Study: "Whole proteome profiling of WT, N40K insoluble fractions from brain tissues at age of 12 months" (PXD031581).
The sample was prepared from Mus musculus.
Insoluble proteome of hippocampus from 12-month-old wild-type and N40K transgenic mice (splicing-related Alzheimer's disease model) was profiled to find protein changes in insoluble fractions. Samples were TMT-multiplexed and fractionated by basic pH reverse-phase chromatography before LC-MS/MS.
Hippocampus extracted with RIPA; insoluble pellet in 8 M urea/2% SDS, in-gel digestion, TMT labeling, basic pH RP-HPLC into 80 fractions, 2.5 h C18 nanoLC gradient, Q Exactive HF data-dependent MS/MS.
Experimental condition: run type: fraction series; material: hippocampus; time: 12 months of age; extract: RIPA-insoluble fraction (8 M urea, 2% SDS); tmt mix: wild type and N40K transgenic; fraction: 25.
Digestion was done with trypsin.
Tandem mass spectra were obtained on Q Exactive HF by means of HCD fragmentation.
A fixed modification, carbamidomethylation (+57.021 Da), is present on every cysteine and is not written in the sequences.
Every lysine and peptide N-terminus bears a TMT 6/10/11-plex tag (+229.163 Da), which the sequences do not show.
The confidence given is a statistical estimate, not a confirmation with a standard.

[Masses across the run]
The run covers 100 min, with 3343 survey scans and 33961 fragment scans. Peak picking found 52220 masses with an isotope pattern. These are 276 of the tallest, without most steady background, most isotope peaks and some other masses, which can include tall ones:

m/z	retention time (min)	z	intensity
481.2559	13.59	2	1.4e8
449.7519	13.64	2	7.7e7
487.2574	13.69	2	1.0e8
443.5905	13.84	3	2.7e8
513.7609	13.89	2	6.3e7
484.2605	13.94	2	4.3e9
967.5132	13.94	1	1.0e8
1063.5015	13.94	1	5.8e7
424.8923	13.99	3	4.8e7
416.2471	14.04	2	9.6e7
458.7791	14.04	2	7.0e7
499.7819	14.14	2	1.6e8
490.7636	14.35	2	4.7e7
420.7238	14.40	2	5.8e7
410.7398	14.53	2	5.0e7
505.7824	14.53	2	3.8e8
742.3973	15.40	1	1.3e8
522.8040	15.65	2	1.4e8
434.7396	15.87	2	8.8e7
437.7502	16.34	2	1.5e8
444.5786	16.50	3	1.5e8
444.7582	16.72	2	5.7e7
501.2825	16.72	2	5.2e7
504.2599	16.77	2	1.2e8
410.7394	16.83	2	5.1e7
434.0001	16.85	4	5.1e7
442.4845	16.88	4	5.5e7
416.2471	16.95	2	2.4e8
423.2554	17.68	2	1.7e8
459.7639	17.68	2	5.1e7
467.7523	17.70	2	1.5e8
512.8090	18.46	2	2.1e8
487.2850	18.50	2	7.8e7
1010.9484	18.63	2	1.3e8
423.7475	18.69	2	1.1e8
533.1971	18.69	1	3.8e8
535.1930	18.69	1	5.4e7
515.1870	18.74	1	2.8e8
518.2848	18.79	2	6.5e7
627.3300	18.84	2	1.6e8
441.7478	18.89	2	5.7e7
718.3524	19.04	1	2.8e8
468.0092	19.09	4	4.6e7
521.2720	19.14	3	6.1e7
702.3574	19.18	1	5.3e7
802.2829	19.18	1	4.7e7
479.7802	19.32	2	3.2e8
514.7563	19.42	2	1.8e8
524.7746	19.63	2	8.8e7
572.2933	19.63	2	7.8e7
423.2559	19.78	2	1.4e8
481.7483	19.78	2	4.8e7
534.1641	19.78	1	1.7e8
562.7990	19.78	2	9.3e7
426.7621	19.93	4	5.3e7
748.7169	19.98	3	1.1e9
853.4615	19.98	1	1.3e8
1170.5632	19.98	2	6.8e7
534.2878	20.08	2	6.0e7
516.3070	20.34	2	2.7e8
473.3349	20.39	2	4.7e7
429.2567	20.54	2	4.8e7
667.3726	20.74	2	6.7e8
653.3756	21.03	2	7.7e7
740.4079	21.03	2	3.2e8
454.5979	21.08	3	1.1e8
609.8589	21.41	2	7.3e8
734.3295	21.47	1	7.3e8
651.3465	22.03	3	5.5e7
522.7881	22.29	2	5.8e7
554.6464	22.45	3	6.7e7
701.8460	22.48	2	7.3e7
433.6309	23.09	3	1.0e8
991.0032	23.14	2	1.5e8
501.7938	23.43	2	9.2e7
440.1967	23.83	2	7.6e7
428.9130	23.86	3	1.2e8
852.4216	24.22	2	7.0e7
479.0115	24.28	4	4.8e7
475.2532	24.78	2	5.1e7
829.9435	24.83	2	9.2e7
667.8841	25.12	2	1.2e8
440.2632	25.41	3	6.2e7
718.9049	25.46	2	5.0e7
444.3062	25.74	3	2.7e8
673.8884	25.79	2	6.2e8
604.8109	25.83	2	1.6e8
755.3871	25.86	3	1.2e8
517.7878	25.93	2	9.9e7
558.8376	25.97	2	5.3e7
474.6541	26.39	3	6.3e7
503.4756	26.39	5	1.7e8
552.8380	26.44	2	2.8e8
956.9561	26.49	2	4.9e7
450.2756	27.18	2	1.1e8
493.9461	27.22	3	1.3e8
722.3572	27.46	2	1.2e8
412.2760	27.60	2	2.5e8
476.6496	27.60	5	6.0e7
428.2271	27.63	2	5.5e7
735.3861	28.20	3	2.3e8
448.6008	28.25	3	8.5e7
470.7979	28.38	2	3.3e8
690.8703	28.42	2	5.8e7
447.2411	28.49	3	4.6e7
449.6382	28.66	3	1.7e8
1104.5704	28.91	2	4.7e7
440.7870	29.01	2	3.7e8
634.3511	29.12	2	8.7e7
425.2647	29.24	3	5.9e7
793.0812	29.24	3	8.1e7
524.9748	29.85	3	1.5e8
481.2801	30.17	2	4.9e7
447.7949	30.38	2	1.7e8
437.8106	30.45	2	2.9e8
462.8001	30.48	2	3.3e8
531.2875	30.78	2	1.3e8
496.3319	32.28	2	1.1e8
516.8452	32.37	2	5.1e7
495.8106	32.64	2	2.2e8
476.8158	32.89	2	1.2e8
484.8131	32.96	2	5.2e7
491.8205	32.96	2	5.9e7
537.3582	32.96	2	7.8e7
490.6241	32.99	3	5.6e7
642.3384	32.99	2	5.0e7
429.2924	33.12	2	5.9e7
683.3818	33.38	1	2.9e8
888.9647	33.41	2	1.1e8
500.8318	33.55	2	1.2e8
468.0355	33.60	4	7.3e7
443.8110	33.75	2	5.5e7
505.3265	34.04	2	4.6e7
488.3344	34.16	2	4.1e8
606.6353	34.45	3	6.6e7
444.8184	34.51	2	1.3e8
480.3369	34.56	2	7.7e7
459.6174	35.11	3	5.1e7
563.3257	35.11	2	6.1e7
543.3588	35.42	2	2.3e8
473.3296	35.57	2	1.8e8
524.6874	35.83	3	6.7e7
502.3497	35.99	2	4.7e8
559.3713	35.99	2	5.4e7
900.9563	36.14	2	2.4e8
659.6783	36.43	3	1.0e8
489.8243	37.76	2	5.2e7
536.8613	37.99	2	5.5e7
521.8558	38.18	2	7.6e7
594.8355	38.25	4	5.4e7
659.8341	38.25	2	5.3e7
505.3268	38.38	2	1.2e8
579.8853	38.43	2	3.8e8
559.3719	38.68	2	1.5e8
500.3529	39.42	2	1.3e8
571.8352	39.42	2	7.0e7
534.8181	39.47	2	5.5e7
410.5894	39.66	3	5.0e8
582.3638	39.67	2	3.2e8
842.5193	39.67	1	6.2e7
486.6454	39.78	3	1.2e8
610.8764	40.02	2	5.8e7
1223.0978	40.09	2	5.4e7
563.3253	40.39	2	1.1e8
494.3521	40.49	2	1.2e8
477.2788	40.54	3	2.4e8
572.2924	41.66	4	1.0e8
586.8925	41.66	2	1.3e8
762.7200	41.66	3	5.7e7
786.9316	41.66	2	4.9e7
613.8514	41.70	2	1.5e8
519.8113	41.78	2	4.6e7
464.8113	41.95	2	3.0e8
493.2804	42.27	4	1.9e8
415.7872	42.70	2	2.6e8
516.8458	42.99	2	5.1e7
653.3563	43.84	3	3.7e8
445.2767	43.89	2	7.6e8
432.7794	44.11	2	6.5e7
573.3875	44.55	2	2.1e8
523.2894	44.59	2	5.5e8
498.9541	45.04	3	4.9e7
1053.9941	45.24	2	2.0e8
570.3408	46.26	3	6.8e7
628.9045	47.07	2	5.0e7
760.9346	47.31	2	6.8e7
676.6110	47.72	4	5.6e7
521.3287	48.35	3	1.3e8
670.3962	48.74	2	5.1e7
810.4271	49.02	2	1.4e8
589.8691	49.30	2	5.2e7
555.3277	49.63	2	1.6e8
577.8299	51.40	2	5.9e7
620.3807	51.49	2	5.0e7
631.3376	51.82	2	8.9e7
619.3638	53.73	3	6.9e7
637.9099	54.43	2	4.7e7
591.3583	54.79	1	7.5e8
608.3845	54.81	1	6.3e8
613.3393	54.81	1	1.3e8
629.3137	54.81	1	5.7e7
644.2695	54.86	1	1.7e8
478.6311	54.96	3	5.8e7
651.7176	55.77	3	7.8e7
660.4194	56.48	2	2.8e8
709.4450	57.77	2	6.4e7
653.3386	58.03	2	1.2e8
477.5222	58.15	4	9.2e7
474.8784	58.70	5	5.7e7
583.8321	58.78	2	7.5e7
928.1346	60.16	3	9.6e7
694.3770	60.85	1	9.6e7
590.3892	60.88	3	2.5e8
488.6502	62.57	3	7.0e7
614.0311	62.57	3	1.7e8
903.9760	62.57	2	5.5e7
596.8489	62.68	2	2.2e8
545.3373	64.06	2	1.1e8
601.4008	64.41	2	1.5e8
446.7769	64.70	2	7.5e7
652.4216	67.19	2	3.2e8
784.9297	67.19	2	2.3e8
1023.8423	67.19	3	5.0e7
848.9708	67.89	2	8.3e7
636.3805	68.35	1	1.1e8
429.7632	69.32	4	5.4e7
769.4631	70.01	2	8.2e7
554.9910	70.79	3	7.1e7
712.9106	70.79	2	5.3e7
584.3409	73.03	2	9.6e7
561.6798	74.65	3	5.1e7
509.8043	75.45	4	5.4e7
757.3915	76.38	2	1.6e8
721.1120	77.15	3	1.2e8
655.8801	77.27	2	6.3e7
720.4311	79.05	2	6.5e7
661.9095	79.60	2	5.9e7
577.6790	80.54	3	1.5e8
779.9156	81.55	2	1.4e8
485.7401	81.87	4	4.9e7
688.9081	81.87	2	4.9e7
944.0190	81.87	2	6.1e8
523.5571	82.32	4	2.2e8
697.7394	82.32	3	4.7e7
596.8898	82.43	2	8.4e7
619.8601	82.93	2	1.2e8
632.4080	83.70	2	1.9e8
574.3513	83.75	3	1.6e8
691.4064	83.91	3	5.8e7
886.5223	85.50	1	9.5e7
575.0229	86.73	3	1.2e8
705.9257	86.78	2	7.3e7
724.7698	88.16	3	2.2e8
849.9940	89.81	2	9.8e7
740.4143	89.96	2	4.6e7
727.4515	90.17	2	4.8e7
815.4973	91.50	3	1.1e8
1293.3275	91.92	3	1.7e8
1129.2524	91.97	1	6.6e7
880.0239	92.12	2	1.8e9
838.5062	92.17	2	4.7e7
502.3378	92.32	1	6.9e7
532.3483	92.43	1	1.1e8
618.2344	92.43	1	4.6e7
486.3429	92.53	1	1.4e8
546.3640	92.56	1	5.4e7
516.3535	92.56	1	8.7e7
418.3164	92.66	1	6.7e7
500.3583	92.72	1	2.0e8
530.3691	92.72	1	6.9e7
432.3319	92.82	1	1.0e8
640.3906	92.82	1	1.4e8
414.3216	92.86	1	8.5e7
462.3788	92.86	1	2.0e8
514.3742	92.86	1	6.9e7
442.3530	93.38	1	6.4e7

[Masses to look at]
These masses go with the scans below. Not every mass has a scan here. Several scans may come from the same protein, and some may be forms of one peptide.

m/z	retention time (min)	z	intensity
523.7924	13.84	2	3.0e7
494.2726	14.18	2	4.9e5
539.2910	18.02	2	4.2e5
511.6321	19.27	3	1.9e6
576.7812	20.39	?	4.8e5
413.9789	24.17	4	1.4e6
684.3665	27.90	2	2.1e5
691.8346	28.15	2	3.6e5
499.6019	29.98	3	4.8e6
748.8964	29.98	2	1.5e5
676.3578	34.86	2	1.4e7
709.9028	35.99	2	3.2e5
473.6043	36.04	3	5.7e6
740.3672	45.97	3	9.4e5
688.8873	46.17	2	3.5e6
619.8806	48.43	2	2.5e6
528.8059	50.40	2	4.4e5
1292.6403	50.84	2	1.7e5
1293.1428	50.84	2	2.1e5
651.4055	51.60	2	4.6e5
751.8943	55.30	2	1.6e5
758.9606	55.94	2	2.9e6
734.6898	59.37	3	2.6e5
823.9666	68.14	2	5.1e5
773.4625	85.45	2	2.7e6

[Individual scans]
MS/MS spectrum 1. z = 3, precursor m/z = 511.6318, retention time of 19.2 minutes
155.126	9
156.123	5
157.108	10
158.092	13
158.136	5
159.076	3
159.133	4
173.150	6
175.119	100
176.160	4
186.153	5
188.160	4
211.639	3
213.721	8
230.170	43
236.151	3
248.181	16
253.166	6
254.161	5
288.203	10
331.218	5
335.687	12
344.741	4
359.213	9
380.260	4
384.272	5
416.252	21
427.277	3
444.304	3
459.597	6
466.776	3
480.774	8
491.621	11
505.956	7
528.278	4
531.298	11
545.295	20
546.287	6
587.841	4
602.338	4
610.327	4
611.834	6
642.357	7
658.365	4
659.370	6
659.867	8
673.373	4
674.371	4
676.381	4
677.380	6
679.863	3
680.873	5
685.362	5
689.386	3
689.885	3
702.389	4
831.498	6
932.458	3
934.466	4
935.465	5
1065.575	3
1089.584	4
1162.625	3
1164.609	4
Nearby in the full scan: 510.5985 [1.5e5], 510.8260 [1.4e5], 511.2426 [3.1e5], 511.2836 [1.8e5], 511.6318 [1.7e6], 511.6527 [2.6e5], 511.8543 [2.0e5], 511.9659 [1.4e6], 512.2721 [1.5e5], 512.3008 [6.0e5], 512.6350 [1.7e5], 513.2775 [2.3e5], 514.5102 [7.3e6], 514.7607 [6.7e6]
Proposed peptide: EKDEELRR [almost certain]
Source protein: Septin-4 (Septin4, P28661) (or a close relative)
Annotated peaks: y1 175.119, tag ion 230.170, b3++ 416.252, b5++ 545.295, y1-NH3 158.092, y1-H2O 157.108, b1 359.213, b4++ 480.774, parent-NH3+++ 505.956, b3 831.498, y2 331.218, y5-NH3 685.362, y5 702.389, int. KDE 602.338, int. EELR 528.278, y7++ 587.841, b5 1089.584, y3 444.304, y3-NH3 427.277

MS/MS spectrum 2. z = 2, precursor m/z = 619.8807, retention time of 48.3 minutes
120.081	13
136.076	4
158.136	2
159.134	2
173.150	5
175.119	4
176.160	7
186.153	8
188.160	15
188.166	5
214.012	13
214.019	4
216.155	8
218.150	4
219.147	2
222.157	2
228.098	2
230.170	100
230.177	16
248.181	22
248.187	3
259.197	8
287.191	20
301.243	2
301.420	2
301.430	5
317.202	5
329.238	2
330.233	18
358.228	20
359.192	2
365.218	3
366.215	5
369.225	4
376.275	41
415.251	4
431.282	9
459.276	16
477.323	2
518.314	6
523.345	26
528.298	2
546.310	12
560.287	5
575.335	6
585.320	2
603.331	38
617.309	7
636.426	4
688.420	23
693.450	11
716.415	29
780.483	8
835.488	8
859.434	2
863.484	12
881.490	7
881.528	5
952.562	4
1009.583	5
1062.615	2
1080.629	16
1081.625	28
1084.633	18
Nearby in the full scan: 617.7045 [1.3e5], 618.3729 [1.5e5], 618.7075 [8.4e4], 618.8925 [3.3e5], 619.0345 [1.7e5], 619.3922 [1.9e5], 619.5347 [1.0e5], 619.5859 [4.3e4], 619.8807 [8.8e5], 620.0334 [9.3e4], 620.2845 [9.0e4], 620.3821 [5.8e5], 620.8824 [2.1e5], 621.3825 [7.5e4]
Proposed peptide: GATSGLFK [almost certain]
Source protein: Zinc finger protein 22 (Znf22, Q9ERU3)
Annotated peaks: tag ion 230.170, y1 376.275, b5 603.331, b6 716.415, y2 523.345, a6 688.420, b2 358.228, b1 287.191, a2 330.233, b3 459.276, imm(F) 120.081, b7 863.484, b4 546.310, y4 693.450, a3 431.282, y5 780.483, a7 835.488, a1 259.197, a4 518.314, a5 575.335, y6 881.528, y3 636.426, y7 952.562, b5-H2O 585.320, b4-H2O 528.298, int. TSGL 359.192

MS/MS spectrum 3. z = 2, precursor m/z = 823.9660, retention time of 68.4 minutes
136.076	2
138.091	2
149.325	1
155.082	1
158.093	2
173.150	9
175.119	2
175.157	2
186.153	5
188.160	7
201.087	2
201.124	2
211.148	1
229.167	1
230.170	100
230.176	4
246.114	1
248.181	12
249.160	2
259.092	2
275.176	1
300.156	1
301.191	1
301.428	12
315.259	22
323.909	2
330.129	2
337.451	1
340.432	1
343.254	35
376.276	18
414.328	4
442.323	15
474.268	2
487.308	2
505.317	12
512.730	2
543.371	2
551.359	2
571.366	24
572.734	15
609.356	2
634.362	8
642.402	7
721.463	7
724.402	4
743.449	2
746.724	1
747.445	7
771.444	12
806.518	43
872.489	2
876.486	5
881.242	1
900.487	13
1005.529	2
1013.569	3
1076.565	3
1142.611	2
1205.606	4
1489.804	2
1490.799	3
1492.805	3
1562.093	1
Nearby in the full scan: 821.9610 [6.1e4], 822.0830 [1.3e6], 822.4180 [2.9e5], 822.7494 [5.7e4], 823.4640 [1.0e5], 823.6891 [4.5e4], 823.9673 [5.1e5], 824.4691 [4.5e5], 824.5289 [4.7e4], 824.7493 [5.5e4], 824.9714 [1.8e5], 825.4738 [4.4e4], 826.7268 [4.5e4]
Proposed peptide: LVEAEELEEK [almost certain]
Source protein: a variant or close relative of Citron Rho-interacting kinase (Cit, P49025)
Annotated peaks: tag ion 230.170, b1 343.254, b3 571.366, a1 315.259, y1 376.276, b2 442.323, b6 900.487, y2 505.317, b5 771.444, y3 634.362, y4 747.445, b4 642.402, y5 876.486, y8 1205.606, a2 414.328, y7 1076.565, b7 1013.569, y6 1005.529, a5 743.449, a6 872.489, a3 543.371, y2-H2O 487.308, int. EE 259.092, int. EA 201.087, int. EAE 330.129, b8 1142.611, int. VEA 300.156

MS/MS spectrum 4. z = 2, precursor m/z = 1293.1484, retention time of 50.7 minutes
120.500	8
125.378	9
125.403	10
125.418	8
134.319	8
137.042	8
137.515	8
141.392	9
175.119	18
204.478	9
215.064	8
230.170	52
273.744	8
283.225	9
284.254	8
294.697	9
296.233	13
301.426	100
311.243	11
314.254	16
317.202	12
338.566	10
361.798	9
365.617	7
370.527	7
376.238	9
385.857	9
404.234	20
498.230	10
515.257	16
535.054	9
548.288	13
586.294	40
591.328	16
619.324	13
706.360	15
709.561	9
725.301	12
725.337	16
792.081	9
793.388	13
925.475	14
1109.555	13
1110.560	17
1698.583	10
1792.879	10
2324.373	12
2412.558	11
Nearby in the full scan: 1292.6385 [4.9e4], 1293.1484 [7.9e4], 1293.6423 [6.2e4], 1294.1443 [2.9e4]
Proposed peptide: SSSGASSPLSAEGQPSPLEAPNER selected as M+1 [highly likely]
Source protein: Kinesin-like protein KIF1A (Kif1a, P33173)
Annotated peaks: tag ion 230.170, y5 586.294, b2 404.234, y1 175.119, y10 isotope 1110.560, a5 591.328, y4 515.257, b6 706.360, y8 925.475, y10 1109.555, b5 619.324, b7 793.388, b4 548.288, b1 317.202, y4-NH3 498.230, a2 376.238

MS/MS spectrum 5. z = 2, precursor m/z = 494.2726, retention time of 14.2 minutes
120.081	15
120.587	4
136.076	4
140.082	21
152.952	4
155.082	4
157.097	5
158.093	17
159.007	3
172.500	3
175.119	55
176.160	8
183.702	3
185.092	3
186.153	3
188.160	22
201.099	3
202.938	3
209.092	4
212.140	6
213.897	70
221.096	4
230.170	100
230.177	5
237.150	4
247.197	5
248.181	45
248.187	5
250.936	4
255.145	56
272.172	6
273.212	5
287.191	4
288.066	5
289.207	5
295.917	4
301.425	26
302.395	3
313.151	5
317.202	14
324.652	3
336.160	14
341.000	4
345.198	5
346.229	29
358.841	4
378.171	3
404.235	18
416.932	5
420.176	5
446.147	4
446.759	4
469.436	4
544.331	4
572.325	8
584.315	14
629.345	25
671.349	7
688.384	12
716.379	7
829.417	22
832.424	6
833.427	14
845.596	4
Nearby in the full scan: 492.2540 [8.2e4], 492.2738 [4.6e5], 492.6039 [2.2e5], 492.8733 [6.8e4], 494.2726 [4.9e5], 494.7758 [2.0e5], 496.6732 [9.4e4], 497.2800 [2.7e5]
Proposed peptide: SSPAGSPR [more likely than not]
Source protein: Serine/threonine-protein kinase PAK 6 (Pak6, Q3ULB5), if the peptide is right
Annotated peaks: tag ion 230.170, y2-NH3 255.145, y1 175.119, b5 629.345, b2 404.235, y1-NH3 158.093, y6 584.315, b1 317.202, a6 688.384, b4 572.325, b6 716.379, y7 671.349, y2 272.172, int. SPAG 313.151, a1 289.207, a4 544.331

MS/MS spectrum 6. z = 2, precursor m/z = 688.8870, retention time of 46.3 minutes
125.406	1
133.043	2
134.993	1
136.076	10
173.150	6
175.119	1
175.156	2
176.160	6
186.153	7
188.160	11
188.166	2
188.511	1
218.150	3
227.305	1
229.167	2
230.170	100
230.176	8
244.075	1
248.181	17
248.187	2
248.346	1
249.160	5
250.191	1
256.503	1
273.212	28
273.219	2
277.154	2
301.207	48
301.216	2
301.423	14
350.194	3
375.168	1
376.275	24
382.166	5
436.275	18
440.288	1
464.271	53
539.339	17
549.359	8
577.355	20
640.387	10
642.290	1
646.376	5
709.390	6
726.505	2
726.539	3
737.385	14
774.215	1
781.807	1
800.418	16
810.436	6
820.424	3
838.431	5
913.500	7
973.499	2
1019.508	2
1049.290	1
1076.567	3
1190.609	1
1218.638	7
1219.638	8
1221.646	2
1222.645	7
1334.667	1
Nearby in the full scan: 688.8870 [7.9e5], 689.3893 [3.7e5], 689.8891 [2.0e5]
Proposed peptide: AYICTYK [almost certain]
Source protein: Cell death-inducing p53-target protein 1 (Cdip1, Q9DB75)
Annotated peaks: tag ion 230.170, b2 464.271, b1 301.207, a1 273.212, y1 376.275, b3 577.355, a2 436.275, y2 539.339, y4 800.418, b4 737.385, y3 640.387, imm(Y) 136.076, a3 549.359, y5 913.500, a4 709.390, a5 810.436, b5 838.431, int. YI-CO 249.160, y6 1076.567, b5-H2O 820.424, int. YI 277.154, imm(C(cam)) 133.043, int. ICT 375.168

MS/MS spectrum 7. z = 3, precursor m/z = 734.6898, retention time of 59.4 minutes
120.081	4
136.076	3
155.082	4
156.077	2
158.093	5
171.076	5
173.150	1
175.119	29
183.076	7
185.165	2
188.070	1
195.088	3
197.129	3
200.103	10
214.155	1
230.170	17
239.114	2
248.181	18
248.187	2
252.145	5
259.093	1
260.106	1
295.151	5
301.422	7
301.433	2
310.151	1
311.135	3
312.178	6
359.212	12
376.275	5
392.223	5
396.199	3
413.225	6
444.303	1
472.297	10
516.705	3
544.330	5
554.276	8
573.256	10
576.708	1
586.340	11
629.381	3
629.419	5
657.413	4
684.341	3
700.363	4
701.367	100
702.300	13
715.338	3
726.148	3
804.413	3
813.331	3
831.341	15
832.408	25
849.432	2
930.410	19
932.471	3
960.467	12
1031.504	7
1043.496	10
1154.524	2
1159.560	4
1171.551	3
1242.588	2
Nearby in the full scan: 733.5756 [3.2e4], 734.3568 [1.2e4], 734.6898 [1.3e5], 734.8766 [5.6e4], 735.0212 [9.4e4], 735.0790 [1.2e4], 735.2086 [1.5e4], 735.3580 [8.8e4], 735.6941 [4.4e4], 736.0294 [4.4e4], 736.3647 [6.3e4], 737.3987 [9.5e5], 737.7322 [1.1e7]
Proposed peptide: ELNDMQAQLVEECTHR [almost certain]
Source protein: Rho-associated protein kinase 1 (Rock1, P70335)
Annotated peaks: b4 701.367, y1 175.119, b5 832.408, y7 930.410, tag ion 230.170, y6 831.341, y5 702.300, b6 960.467, b1 359.212, b3 586.340, b2 472.297, int. QA 200.103, y4 573.256, y8 1043.496, b7 1031.504, y2 312.178, y3 413.225, y2-NH3 295.151, y1-NH3 158.093, b8 1159.560, y6-H2O 813.331, a6 932.471, y3-NH3 396.199, y9 1171.551, a5 804.413, b4-NH3 684.341, y9-NH3 1154.524, y10 1242.588, int. TH 239.114, a2 444.303, int. EE 259.093, int. MQ 260.106

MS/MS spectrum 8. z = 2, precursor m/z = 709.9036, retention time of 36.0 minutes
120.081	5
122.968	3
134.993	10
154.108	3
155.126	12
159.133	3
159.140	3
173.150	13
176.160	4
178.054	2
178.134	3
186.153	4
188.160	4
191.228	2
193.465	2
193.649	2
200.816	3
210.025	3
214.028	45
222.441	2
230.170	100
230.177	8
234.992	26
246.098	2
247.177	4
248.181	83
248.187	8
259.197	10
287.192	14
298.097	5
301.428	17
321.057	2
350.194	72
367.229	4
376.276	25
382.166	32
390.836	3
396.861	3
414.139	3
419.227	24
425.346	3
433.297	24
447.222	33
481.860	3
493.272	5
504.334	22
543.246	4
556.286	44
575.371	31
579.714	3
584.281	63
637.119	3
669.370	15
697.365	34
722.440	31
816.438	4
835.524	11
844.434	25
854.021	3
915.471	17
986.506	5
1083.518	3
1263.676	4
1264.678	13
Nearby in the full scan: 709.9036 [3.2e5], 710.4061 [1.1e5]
Proposed peptide: GCHLFAAGK [almost certain]
Source protein: Citron Rho-interacting kinase (Cit, P49025)
Annotated peaks: tag ion 230.170, b3 584.281, a3 556.286, b4 697.365, b2 447.222, y5 722.440, y4 575.371, b5 844.434, y1 376.276, a2 419.227, y2 433.297, y3 504.334, b6 915.471, a4 669.370, b1 287.192, y6 835.524, a1 259.197, int. CH 298.097, b7 986.506, imm(F) 120.081, a5 816.438

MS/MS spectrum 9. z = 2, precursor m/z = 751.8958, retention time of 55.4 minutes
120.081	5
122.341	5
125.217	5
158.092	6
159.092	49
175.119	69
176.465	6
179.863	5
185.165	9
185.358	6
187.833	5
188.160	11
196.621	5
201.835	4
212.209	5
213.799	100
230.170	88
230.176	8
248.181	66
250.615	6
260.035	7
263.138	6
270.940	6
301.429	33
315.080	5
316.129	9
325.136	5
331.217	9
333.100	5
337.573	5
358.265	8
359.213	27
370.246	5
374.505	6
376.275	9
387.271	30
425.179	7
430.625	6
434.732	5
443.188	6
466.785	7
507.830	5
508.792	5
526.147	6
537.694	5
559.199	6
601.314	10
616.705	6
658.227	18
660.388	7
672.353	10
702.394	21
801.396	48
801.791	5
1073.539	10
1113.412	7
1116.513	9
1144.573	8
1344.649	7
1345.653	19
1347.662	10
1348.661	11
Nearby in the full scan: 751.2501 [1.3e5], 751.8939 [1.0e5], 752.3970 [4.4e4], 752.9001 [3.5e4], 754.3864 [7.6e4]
Proposed peptide: EAGGGAEWELVR [almost certain]
Source protein: Uncharacterized protein (Ahcyl2, Q3TMT7)
Annotated peaks: tag ion 230.170, y1 175.119, imm(W) 159.092, b7 801.396, y3 387.271, b1 359.213, y5 702.394, y10 1073.539, b6 672.353, b5 601.314, a1 331.217, b9 1116.513, y11 1144.573, y1-NH3 158.092, y3-NH3 370.246

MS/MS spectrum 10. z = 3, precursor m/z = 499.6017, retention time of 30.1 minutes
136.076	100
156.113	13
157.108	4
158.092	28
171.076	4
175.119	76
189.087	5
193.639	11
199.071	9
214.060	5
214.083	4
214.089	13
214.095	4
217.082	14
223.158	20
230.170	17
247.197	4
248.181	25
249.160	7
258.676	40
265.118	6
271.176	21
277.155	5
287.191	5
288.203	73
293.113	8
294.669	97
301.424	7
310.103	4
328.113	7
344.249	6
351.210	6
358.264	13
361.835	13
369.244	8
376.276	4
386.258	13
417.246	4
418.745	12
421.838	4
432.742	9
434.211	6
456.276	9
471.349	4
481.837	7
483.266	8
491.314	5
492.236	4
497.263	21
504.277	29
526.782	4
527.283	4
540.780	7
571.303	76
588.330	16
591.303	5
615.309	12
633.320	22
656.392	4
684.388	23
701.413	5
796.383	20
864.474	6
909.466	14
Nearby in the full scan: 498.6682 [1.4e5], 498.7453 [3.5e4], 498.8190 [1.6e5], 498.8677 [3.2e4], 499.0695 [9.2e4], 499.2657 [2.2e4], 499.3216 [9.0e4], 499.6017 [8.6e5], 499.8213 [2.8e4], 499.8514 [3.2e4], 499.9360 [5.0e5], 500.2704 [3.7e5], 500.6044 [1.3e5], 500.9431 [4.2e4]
Proposed peptide: RSDLYESELR [almost certain]
Source protein: Citron Rho-interacting kinase (Cit, P49025)
Annotated peaks: imm(Y) 136.076, b3++ 294.669, b3-NH3 571.303, y1 175.119, y2 288.203, y4 504.277, y1-NH3 158.092, b4-NH3 684.388, y5 633.320, y2-NH3 271.176, b6++ 497.263, y6 796.383, tag ion 230.170, b3 588.330, int. ES 217.082, y7 909.466, y5-H2O 615.309, b1++ 193.639, b5++ 432.742, int. ES-H2O 199.071, b2-NH3 456.276, int. YE 293.113, b7++ 540.780, int. LY-CO 249.160, b4++ 351.210, b5 864.474, int. YE-CO 265.118, int. LY 277.155, b4 701.413, int. ES-CO 189.087, y1-H2O 157.108, y3 417.246

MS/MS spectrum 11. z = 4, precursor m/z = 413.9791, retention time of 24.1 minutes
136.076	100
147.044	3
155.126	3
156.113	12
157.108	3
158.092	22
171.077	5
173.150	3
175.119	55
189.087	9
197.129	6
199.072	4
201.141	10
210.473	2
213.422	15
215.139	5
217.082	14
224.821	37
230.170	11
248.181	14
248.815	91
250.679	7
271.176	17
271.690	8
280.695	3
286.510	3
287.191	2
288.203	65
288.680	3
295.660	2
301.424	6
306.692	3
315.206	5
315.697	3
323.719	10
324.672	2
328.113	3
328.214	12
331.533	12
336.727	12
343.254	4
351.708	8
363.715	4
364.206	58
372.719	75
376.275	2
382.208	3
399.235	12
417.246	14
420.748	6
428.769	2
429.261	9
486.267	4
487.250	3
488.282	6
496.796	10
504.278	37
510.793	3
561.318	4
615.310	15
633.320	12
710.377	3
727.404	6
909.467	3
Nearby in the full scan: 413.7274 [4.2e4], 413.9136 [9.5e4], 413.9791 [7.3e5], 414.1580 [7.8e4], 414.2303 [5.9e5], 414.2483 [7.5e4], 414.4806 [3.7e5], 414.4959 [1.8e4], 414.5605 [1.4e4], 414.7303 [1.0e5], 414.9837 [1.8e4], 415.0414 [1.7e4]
Compared with scan 10, the neutral mass is about 156.10 Da heavier. Recurring here: scan 10's y1, y2, y3, y4, y5 and y7. Moved by the same mass, divided by the ion's charge: scan 10's b1++ to 271.690 (b2++ here), b3++ to 372.719 (b4++ here), b4++ to 429.261 (b5++ here), b5++ to 510.793 (b6++ here).
Proposed peptide: RRSDLYESELR [almost certain]
Source protein: Citron Rho-interacting kinase (Cit, P49025)
Annotated peaks: imm(Y) 136.076, b4+++ 248.815, b4++ 372.719, y2 288.203, b4-NH3++ 364.206, y1 175.119, y4 504.278, y1-NH3 158.092, y2-NH3 271.176, y5-H2O 615.310, y3 417.246, int. ES 217.082, y3-H2O 399.235, y5 633.320, tag ion 230.170, int. ES-CO 189.087, b5++ 429.261, b2++ 271.690, b5-NH3++ 420.748, b4-NH3 727.404, b3++ 315.206, b4-H2O++ 363.715, int. ES-H2O 199.072, y4-H2O 486.267, y4-NH3 487.250, y1-H2O 157.108, y7 909.467, b3-NH3++ 306.692, b6++ 510.793, b5+++ 286.510, b3+++ 210.473

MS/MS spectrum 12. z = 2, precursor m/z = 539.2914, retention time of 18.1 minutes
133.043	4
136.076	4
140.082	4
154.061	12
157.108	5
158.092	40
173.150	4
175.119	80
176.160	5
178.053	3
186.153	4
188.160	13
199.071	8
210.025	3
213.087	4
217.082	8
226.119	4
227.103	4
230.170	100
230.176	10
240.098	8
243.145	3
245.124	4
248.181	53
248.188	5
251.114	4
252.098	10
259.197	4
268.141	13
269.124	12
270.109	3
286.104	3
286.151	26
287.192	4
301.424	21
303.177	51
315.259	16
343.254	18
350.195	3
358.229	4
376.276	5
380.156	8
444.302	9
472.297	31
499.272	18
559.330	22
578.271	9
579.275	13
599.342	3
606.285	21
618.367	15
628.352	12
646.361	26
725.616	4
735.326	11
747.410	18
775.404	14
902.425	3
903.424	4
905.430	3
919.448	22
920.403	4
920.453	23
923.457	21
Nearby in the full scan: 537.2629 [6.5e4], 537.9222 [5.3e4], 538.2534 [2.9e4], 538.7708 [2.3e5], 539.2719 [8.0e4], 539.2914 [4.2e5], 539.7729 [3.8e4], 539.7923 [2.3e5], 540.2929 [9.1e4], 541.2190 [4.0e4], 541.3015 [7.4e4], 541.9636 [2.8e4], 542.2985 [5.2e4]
Proposed peptide: LESSEQR [almost certain]
Source protein: Phosphatase and actin regulator 1 (Phactr1, Q2M3X8)
Annotated peaks: tag ion 230.170, y1 175.119, y2 303.177, y1-NH3 158.092, b2 472.297, y2-NH3 286.151, b4 646.361, b3 559.330, y5 606.285, b1 343.254, a5 747.410, a1 315.259, a4 618.367, b5 775.404, b4-H2O 628.352, y6 735.326, a2 444.302, int. ES-H2O 199.071, int. ES 217.082, y1-H2O 157.108

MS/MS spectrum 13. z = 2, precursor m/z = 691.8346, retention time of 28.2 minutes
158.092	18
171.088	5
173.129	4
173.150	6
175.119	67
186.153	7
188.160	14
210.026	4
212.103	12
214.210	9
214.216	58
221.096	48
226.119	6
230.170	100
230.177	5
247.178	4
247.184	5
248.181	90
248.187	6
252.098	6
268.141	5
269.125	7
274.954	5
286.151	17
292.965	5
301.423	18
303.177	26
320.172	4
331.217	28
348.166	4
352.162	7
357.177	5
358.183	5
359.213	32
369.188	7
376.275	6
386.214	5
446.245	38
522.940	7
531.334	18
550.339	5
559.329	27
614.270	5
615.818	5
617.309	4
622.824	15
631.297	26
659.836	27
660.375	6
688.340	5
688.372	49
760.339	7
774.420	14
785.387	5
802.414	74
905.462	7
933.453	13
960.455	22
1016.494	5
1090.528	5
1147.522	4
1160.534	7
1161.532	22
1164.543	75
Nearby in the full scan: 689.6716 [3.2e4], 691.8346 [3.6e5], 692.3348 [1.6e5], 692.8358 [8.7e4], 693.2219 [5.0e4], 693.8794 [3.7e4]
Proposed peptide: ESLENMM(ox)QR [highly likely]; or ESLENM(ox)MQR [less likely]
Positional isomers that this scan does not fully resolve.
Source protein: Citron Rho-interacting kinase (Cit, P49025)
Annotated peaks for the leading candidate: tag ion 230.170, b5 802.414, y1 175.119, b4 688.372, b2 446.245, b1 359.213, a1 331.217, b3 559.329, parent-CH4SO++ 659.836, y5-CH4SO 631.297, y2 303.177, y8-CH4SO 960.455, y1-NH3 158.092, a3 531.334, y2-NH3 286.151, a5 774.420, b6 933.453, y6-CH4SO 760.339, a6 905.462, a4 660.375, y3-CH4SO 386.214, b7-CH4SO 1016.494, b5-NH3 785.387, int. LEN 357.177

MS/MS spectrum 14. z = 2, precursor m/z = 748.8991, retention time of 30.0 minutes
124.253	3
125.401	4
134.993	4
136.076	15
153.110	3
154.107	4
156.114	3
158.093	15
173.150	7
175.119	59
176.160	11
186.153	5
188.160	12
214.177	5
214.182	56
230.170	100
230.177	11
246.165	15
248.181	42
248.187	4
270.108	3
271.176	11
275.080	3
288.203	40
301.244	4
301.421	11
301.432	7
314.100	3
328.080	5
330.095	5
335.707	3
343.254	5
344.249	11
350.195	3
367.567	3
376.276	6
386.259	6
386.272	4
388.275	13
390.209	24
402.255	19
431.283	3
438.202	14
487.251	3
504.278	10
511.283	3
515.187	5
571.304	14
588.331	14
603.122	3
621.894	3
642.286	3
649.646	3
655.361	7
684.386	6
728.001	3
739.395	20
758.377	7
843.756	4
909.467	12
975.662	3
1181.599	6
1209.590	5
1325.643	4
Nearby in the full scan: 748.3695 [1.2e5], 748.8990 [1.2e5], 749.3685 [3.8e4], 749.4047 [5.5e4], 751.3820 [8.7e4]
Same neutral mass as scan 10, in a different charge state and at about the same time. The peaks in common include scan 10's b3, y1, y2, y4 and y7.
Proposed peptide: RSDLYESELR [almost certain]
Source protein: Citron Rho-interacting kinase (Cit, P49025)
Annotated peaks: tag ion 230.170, y1 175.119, y2 288.203, y1-NH3 158.093, imm(Y) 136.076, b3-NH3 571.304, b3 588.331, y7 909.467, y2-NH3 271.176, y4 504.278, a8 1181.599, b4-NH3 684.386, b8 1209.590, b1 386.272, y4-NH3 487.251

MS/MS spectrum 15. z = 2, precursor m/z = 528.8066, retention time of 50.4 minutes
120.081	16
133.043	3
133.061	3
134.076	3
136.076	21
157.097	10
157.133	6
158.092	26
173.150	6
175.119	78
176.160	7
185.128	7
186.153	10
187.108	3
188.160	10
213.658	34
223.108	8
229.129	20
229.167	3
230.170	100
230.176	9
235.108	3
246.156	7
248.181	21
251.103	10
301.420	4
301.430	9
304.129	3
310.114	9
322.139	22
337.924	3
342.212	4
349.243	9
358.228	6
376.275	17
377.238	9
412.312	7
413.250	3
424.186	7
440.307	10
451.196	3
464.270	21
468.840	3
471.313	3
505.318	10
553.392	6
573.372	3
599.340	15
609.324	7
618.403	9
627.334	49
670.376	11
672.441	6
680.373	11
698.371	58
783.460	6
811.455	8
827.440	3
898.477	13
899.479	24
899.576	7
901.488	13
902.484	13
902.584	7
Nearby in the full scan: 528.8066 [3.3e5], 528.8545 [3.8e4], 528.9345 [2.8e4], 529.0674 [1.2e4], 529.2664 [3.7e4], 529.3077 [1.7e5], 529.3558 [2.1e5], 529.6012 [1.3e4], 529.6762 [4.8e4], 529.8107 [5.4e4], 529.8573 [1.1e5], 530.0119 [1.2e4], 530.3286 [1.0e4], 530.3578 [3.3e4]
Proposed peptide: FSYALAR [almost certain]
Source protein: E3 ubiquitin-protein ligase RNF31 (Rnf31, Q924T7)
Annotated peaks: tag ion 230.170, y1 175.119, b4 698.371, b3 627.334, y1-NH3 158.092, int. SYA 322.139, b2 464.270, imm(Y) 136.076, y2-NH3 229.129, imm(F) 120.081, a3 599.340, y6 680.373, a4 670.376, int. SY 251.103, b1 377.238, a1 349.243, b5 811.455, int. SY-CO 223.108, b3-H2O 609.324, y2 246.156, int. AL 185.128, int. AL-CO 157.133, a5 783.460, y3-NH3 342.212, int. SYA-H2O 304.129, int. YA 235.108, y4-NH3 413.250

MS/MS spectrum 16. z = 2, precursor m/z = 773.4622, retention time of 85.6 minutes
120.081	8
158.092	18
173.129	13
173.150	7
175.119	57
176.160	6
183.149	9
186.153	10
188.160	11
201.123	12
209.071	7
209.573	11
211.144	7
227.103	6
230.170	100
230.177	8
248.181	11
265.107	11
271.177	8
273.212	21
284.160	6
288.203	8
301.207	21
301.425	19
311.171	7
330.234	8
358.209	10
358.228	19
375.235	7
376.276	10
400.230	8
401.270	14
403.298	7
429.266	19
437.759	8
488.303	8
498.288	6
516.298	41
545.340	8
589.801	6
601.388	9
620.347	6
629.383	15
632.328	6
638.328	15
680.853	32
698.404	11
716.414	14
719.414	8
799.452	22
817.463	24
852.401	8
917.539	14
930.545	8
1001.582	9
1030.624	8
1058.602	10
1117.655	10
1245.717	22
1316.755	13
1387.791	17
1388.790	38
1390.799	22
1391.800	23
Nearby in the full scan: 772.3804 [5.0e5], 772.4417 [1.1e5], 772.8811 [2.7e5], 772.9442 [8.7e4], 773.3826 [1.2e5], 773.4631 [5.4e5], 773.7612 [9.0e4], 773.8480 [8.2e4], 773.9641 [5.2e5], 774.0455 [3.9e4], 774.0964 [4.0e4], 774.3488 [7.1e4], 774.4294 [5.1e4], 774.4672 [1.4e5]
Proposed peptide: AGASISTLAGLSLR [almost certain]
Source protein: Dynactin subunit 4 (Dctn4, Q8CBY8)
Annotated peaks: tag ion 230.170, y1 175.119, b4 516.298, b7 817.463, y13 1245.717, b7-H2O 799.452, a1 273.212, b1 301.207, b2 358.228, b3 429.266, y1-NH3 158.092, b5 629.383, a3 401.270, y9 917.539, b6 716.414, int. SI-CO 173.129, int. SI 201.123, b6-H2O 698.404, b10 1058.602, y3-NH3 358.209, y11 1117.655, b9 1001.582, a5 601.388, b8 930.545, y2 288.203, y2-NH3 271.177, a2 330.234, a4 488.303, y5 545.340, y10 1030.624, y3 375.235, b4-H2O 498.288

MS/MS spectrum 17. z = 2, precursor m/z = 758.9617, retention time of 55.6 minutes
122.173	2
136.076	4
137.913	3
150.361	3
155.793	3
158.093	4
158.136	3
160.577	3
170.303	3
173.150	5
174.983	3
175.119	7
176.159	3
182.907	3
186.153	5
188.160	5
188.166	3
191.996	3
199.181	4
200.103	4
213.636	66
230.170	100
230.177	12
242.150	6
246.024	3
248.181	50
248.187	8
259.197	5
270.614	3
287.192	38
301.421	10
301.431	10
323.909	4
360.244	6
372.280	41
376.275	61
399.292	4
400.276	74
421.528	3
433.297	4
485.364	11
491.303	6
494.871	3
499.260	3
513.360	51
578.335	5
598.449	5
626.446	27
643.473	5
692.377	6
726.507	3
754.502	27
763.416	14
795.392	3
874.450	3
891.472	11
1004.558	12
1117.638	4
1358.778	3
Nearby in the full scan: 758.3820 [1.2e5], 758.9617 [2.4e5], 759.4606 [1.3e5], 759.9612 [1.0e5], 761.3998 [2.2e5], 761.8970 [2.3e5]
Proposed peptide: GILLQANSDK [almost certain]
Source protein: Kinesin-like protein KIF1A (Kif1a, P33173)
Annotated peaks: tag ion 230.170, b2 400.276, y1 376.275, b3 513.360, a2 372.280, b1 287.192, b5 754.502, b4 626.446, y5 763.416, y7 1004.558, y6 891.472, a3 485.364, y2 491.303, y4 692.377, int. LQ 242.150, a1 259.197, y3 578.335, a4 598.449, int. QA 200.103, y8 1117.638, y6-NH3 874.450, a5 726.507

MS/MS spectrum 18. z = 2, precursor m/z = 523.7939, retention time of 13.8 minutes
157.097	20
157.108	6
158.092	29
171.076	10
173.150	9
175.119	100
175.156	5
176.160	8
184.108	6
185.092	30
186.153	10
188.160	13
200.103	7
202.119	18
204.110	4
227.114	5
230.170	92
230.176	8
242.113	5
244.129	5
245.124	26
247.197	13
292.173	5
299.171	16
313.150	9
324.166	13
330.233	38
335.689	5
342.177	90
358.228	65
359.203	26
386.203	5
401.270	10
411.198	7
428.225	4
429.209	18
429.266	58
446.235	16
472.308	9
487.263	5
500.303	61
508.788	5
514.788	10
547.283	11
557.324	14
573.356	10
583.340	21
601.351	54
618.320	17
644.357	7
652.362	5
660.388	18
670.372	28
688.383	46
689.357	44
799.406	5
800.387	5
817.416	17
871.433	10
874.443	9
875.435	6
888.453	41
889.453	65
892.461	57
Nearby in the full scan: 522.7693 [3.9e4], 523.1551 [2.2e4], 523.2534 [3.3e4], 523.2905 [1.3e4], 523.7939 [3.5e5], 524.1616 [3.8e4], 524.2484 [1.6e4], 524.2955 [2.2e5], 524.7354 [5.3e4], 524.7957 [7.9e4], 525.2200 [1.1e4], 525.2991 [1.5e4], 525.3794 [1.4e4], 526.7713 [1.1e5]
Proposed peptide: QAATSPSR [almost certain]
Source protein: Immunoglobulin superfamily member 8 (Igsf8, Q8R366)
Annotated peaks: y1 175.119, tag ion 230.170, y3-NH3 342.177, b1 358.228, b3 500.303, b2 429.266, b4 601.351, b5 688.383, y7 689.357, a1 330.233, int. SP 185.092, y1-NH3 158.092, b5-H2O 670.372, y3 359.203, y2-NH3 245.124, b4-H2O 583.340, int. SP-CO 157.097, a5 660.388, y4-NH3 429.209, y6 618.320, y4 446.235, y5 547.283, parent-H2O++ 514.788, a4 573.356, a2 401.270, a3 472.308, y1-H2O 157.108, int. AAT 244.129, y4-H2O 428.225

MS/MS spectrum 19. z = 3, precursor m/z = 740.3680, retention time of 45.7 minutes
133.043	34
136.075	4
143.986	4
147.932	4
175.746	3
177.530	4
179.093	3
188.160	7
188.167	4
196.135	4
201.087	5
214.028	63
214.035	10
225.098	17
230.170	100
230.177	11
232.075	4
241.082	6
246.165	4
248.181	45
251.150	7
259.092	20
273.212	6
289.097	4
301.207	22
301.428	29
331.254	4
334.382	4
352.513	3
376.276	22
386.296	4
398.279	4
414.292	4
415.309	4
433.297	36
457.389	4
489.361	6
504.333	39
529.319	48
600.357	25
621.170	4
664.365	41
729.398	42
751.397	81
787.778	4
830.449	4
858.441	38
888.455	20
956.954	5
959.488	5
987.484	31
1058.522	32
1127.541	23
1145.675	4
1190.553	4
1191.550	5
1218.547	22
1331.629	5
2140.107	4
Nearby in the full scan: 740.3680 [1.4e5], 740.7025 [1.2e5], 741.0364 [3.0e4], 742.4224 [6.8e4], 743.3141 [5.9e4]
Proposed peptide: ALDAEEEACLHSCAGK [almost certain]
Source protein: Mitochondrial import inner membrane translocase subunit Tim10 B (Timm10b, Q9WV96)
Annotated peaks: tag ion 230.170, y5 751.397, b3 529.319, b5 729.398, y4 664.365, y3 504.333, b6 858.441, y2 433.297, imm(C(cam)) 133.043, b8 1058.522, b7 987.484, b4 600.357, b1 301.207, b9 1218.547, y1 376.276, y6 888.455, int. EE 259.092, int. HS 225.098, int. LH 251.150, a1 273.212, int. EE-H2O 241.082, a7 959.488, a9 isotope 1191.550, b10 1331.629, int. AE 201.087, a6 830.449, int. AC 232.075, a9 1190.553, b2 414.292, int. CAG 289.097, a2 386.296

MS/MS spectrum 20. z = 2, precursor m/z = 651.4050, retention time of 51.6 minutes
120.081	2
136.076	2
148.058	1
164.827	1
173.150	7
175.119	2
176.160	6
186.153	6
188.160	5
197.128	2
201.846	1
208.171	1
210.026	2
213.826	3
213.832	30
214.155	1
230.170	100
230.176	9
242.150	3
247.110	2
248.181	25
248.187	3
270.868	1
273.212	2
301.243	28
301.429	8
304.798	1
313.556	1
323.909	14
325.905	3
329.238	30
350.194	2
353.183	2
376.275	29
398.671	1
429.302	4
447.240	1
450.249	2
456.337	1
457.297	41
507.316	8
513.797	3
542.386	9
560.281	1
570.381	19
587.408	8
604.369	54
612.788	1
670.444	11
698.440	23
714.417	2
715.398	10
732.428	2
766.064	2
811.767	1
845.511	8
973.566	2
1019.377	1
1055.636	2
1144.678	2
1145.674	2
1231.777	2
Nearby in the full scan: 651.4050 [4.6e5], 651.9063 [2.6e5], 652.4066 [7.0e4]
Proposed peptide: VQLQPMK [almost certain]
Source protein: Serine/threonine-protein kinase PAK 6 (Pak6, Q3ULB5)
Annotated peaks: tag ion 230.170, y3 604.369, b2 457.297, b1 329.238, y1 376.275, a1 301.243, b4 698.440, b3 570.381, a4 670.444, y4-NH3 715.398, a3 542.386, y5 845.511, y2 507.316, a2 429.302, int. QL 242.150, y4-H2O 714.417, y4 732.428, y6 973.566, int. QL-CO 214.155

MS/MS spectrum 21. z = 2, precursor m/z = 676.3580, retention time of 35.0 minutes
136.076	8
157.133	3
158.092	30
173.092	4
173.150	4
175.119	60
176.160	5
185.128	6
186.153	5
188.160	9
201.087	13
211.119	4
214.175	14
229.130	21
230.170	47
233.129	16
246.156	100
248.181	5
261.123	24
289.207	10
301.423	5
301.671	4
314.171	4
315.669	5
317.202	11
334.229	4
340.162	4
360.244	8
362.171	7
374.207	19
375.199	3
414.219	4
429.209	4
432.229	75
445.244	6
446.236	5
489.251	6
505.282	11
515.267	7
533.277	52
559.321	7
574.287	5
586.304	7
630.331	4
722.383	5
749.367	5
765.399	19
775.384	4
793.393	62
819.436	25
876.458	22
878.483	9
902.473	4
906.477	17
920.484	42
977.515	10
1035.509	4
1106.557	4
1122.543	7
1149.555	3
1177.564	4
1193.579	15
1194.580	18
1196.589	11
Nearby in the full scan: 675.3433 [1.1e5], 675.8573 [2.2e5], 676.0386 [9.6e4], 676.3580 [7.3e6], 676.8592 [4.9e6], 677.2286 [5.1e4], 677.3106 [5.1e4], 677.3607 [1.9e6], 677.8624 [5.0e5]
Proposed peptide: SDTPYLAEAR [almost certain]
Source protein: Phosphatase and actin regulator 1 (Phactr1, Q2M3X8)
Annotated peaks: y2 246.156, b2 432.229, b5 793.393, y1 175.119, b3 533.277, tag ion 230.170, y8 920.484, y1-NH3 158.092, y7 819.436, int. PY 261.123, y2-NH3 229.130, a5 765.399, int. PYL 374.207, b6 906.477, int. PY-CO 233.129, int. AE 201.087, b1 317.202, a3 505.282, b7 977.515, a1 289.207, a6 878.483, imm(Y) 136.076, b3-H2O 515.267, y5 559.321, int. TPY 362.171, int. PYLA 445.244, int. LA 185.128, y6 722.383, y4 446.236, int. PYLAE 574.287, int. LAE 314.171, b8 1106.557, b5-H2O 775.384, b4 630.331, int. AE-CO 173.092, b2-H2O 414.219, y9 1035.509, y8-H2O 902.473, y4-NH3 429.209, int. LA-CO 157.133, y3 375.199

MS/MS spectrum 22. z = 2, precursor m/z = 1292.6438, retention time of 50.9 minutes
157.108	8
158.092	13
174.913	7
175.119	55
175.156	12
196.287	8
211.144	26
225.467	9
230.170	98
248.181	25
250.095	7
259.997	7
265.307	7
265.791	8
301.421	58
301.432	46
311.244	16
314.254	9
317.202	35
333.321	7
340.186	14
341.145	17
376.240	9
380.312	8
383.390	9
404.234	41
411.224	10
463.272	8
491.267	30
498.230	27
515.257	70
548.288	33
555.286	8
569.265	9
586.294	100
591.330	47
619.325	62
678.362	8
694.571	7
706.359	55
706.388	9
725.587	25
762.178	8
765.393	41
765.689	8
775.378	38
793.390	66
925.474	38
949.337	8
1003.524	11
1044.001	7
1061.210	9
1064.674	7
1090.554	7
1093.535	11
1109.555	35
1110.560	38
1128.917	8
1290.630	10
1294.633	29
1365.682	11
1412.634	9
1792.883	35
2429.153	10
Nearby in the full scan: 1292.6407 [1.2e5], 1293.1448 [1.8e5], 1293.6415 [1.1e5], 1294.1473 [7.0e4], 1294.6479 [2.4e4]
Proposed peptide: SSSGASSPLSAEGQPSPLEAPNER [almost certain]
Source protein: Kinesin-like protein KIF1A (Kif1a, P33173)
Annotated peaks: y5 586.294, tag ion 230.170, y4 515.257, b7 793.390, b5 619.325, b6 706.359, y1 175.119, a5 591.330, a7 765.393, b2 404.234, y8 925.474, b7-H2O 775.378, y10 isotope 1110.560, b1 317.202, y10 1109.555, b4 548.288, b3 491.267, y12 1294.633, y4-NH3 498.230, int. PL 211.144, int. PNE 341.145, int. PLE 340.186, y1-NH3 158.092, b9 1003.524, b12 1290.630, int. PLEA 411.224, a2 376.240, y5-NH3 569.265, y1-H2O 157.108, a3 463.272, a6 678.362, b10 1090.554

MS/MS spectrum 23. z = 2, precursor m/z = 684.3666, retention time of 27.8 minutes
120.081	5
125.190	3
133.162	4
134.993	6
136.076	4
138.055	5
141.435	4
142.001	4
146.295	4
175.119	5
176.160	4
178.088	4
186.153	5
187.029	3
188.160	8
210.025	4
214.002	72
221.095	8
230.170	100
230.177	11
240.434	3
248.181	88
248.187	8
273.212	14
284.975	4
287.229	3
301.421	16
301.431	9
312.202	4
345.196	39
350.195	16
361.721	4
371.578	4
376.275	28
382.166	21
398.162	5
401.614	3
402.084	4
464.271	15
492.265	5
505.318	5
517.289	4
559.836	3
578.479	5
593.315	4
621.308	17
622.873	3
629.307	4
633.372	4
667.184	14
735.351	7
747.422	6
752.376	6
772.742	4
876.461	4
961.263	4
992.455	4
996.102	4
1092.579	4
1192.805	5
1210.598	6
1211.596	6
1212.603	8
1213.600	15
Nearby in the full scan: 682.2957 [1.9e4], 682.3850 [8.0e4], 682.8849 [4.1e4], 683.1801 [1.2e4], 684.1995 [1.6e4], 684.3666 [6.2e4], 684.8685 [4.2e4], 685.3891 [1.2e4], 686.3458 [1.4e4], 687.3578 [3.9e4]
Proposed peptide: DFENQEK [almost certain]
Source protein: Phospholipid phosphatase-related protein type 5 (Plppr5, Q8BJ52)
Annotated peaks: tag ion 230.170, b1 345.196, y1 376.275, b3 621.308, a2 464.271, b4 735.351, y4 747.422, b2 492.265, y2 505.318, imm(F) 120.081, b6 992.455, a3 593.315, y3 633.372, y5 876.461

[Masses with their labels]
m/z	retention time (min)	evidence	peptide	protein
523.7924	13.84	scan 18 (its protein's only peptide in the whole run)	QAATSPSR	Igsf8 (rests on one peptide)
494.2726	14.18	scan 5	SSPAGSPR (uncertain)	Pak6, if the peptide is right
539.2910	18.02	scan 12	LESSEQR	Phactr1
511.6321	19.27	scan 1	EKDEELRR	Septin4 (or a close relative)
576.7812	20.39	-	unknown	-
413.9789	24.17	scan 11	RRSDLYESELR	Cit
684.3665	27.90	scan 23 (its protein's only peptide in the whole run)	DFENQEK	Plppr5 (rests on one peptide)
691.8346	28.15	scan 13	ESLENMM(ox)QR (site uncertain)	Cit
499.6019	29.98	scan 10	RSDLYESELR	Cit
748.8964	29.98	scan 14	RSDLYESELR	Cit
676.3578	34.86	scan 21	SDTPYLAEAR	Phactr1
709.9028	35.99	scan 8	GCHLFAAGK	Cit
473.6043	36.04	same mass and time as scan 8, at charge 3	GCHLFAAGK	Cit
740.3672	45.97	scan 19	ALDAEEEACLHSCAGK	Timm10b
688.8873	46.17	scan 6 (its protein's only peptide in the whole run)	AYICTYK	Cdip1 (rests on one peptide)
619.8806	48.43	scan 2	GATSGLFK	Znf22
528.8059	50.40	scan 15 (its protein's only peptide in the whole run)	FSYALAR	Rnf31 (rests on one peptide)
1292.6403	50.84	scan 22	SSSGASSPLSAEGQPSPLEAPNER	Kif1a
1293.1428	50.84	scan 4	SSSGASSPLSAEGQPSPLEAPNER selected as M+1	Kif1a
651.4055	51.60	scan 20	VQLQPMK	Pak6
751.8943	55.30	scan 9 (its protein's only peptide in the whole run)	EAGGGAEWELVR	Ahcyl2 (rests on one peptide)
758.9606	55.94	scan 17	GILLQANSDK	Kif1a
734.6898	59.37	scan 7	ELNDMQAQLVEECTHR	Rock1
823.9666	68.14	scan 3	LVEAEELEEK	a variant or close relative of Cit
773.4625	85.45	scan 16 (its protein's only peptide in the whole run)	AGASISTLAGLSLR	Dctn4 (rests on one peptide)

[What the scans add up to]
- Scans 3, 8, 10, 11, 13 and 14: 5 peptides of Citron Rho-interacting kinase (Cit, P49025) or of its close relatives.
- Scans 4, 17 and 22: 2 peptides of Kinesin-like protein KIF1A (Kif1a, P33173). These scans cover residues 1429-1452 and 1655-1664 of its 1695 residues.
- Scans 12 and 21: 2 peptides of Phosphatase and actin regulator 1 (Phactr1, Q2M3X8). These scans cover residues 67-76 and 327-333 of its 580 residues.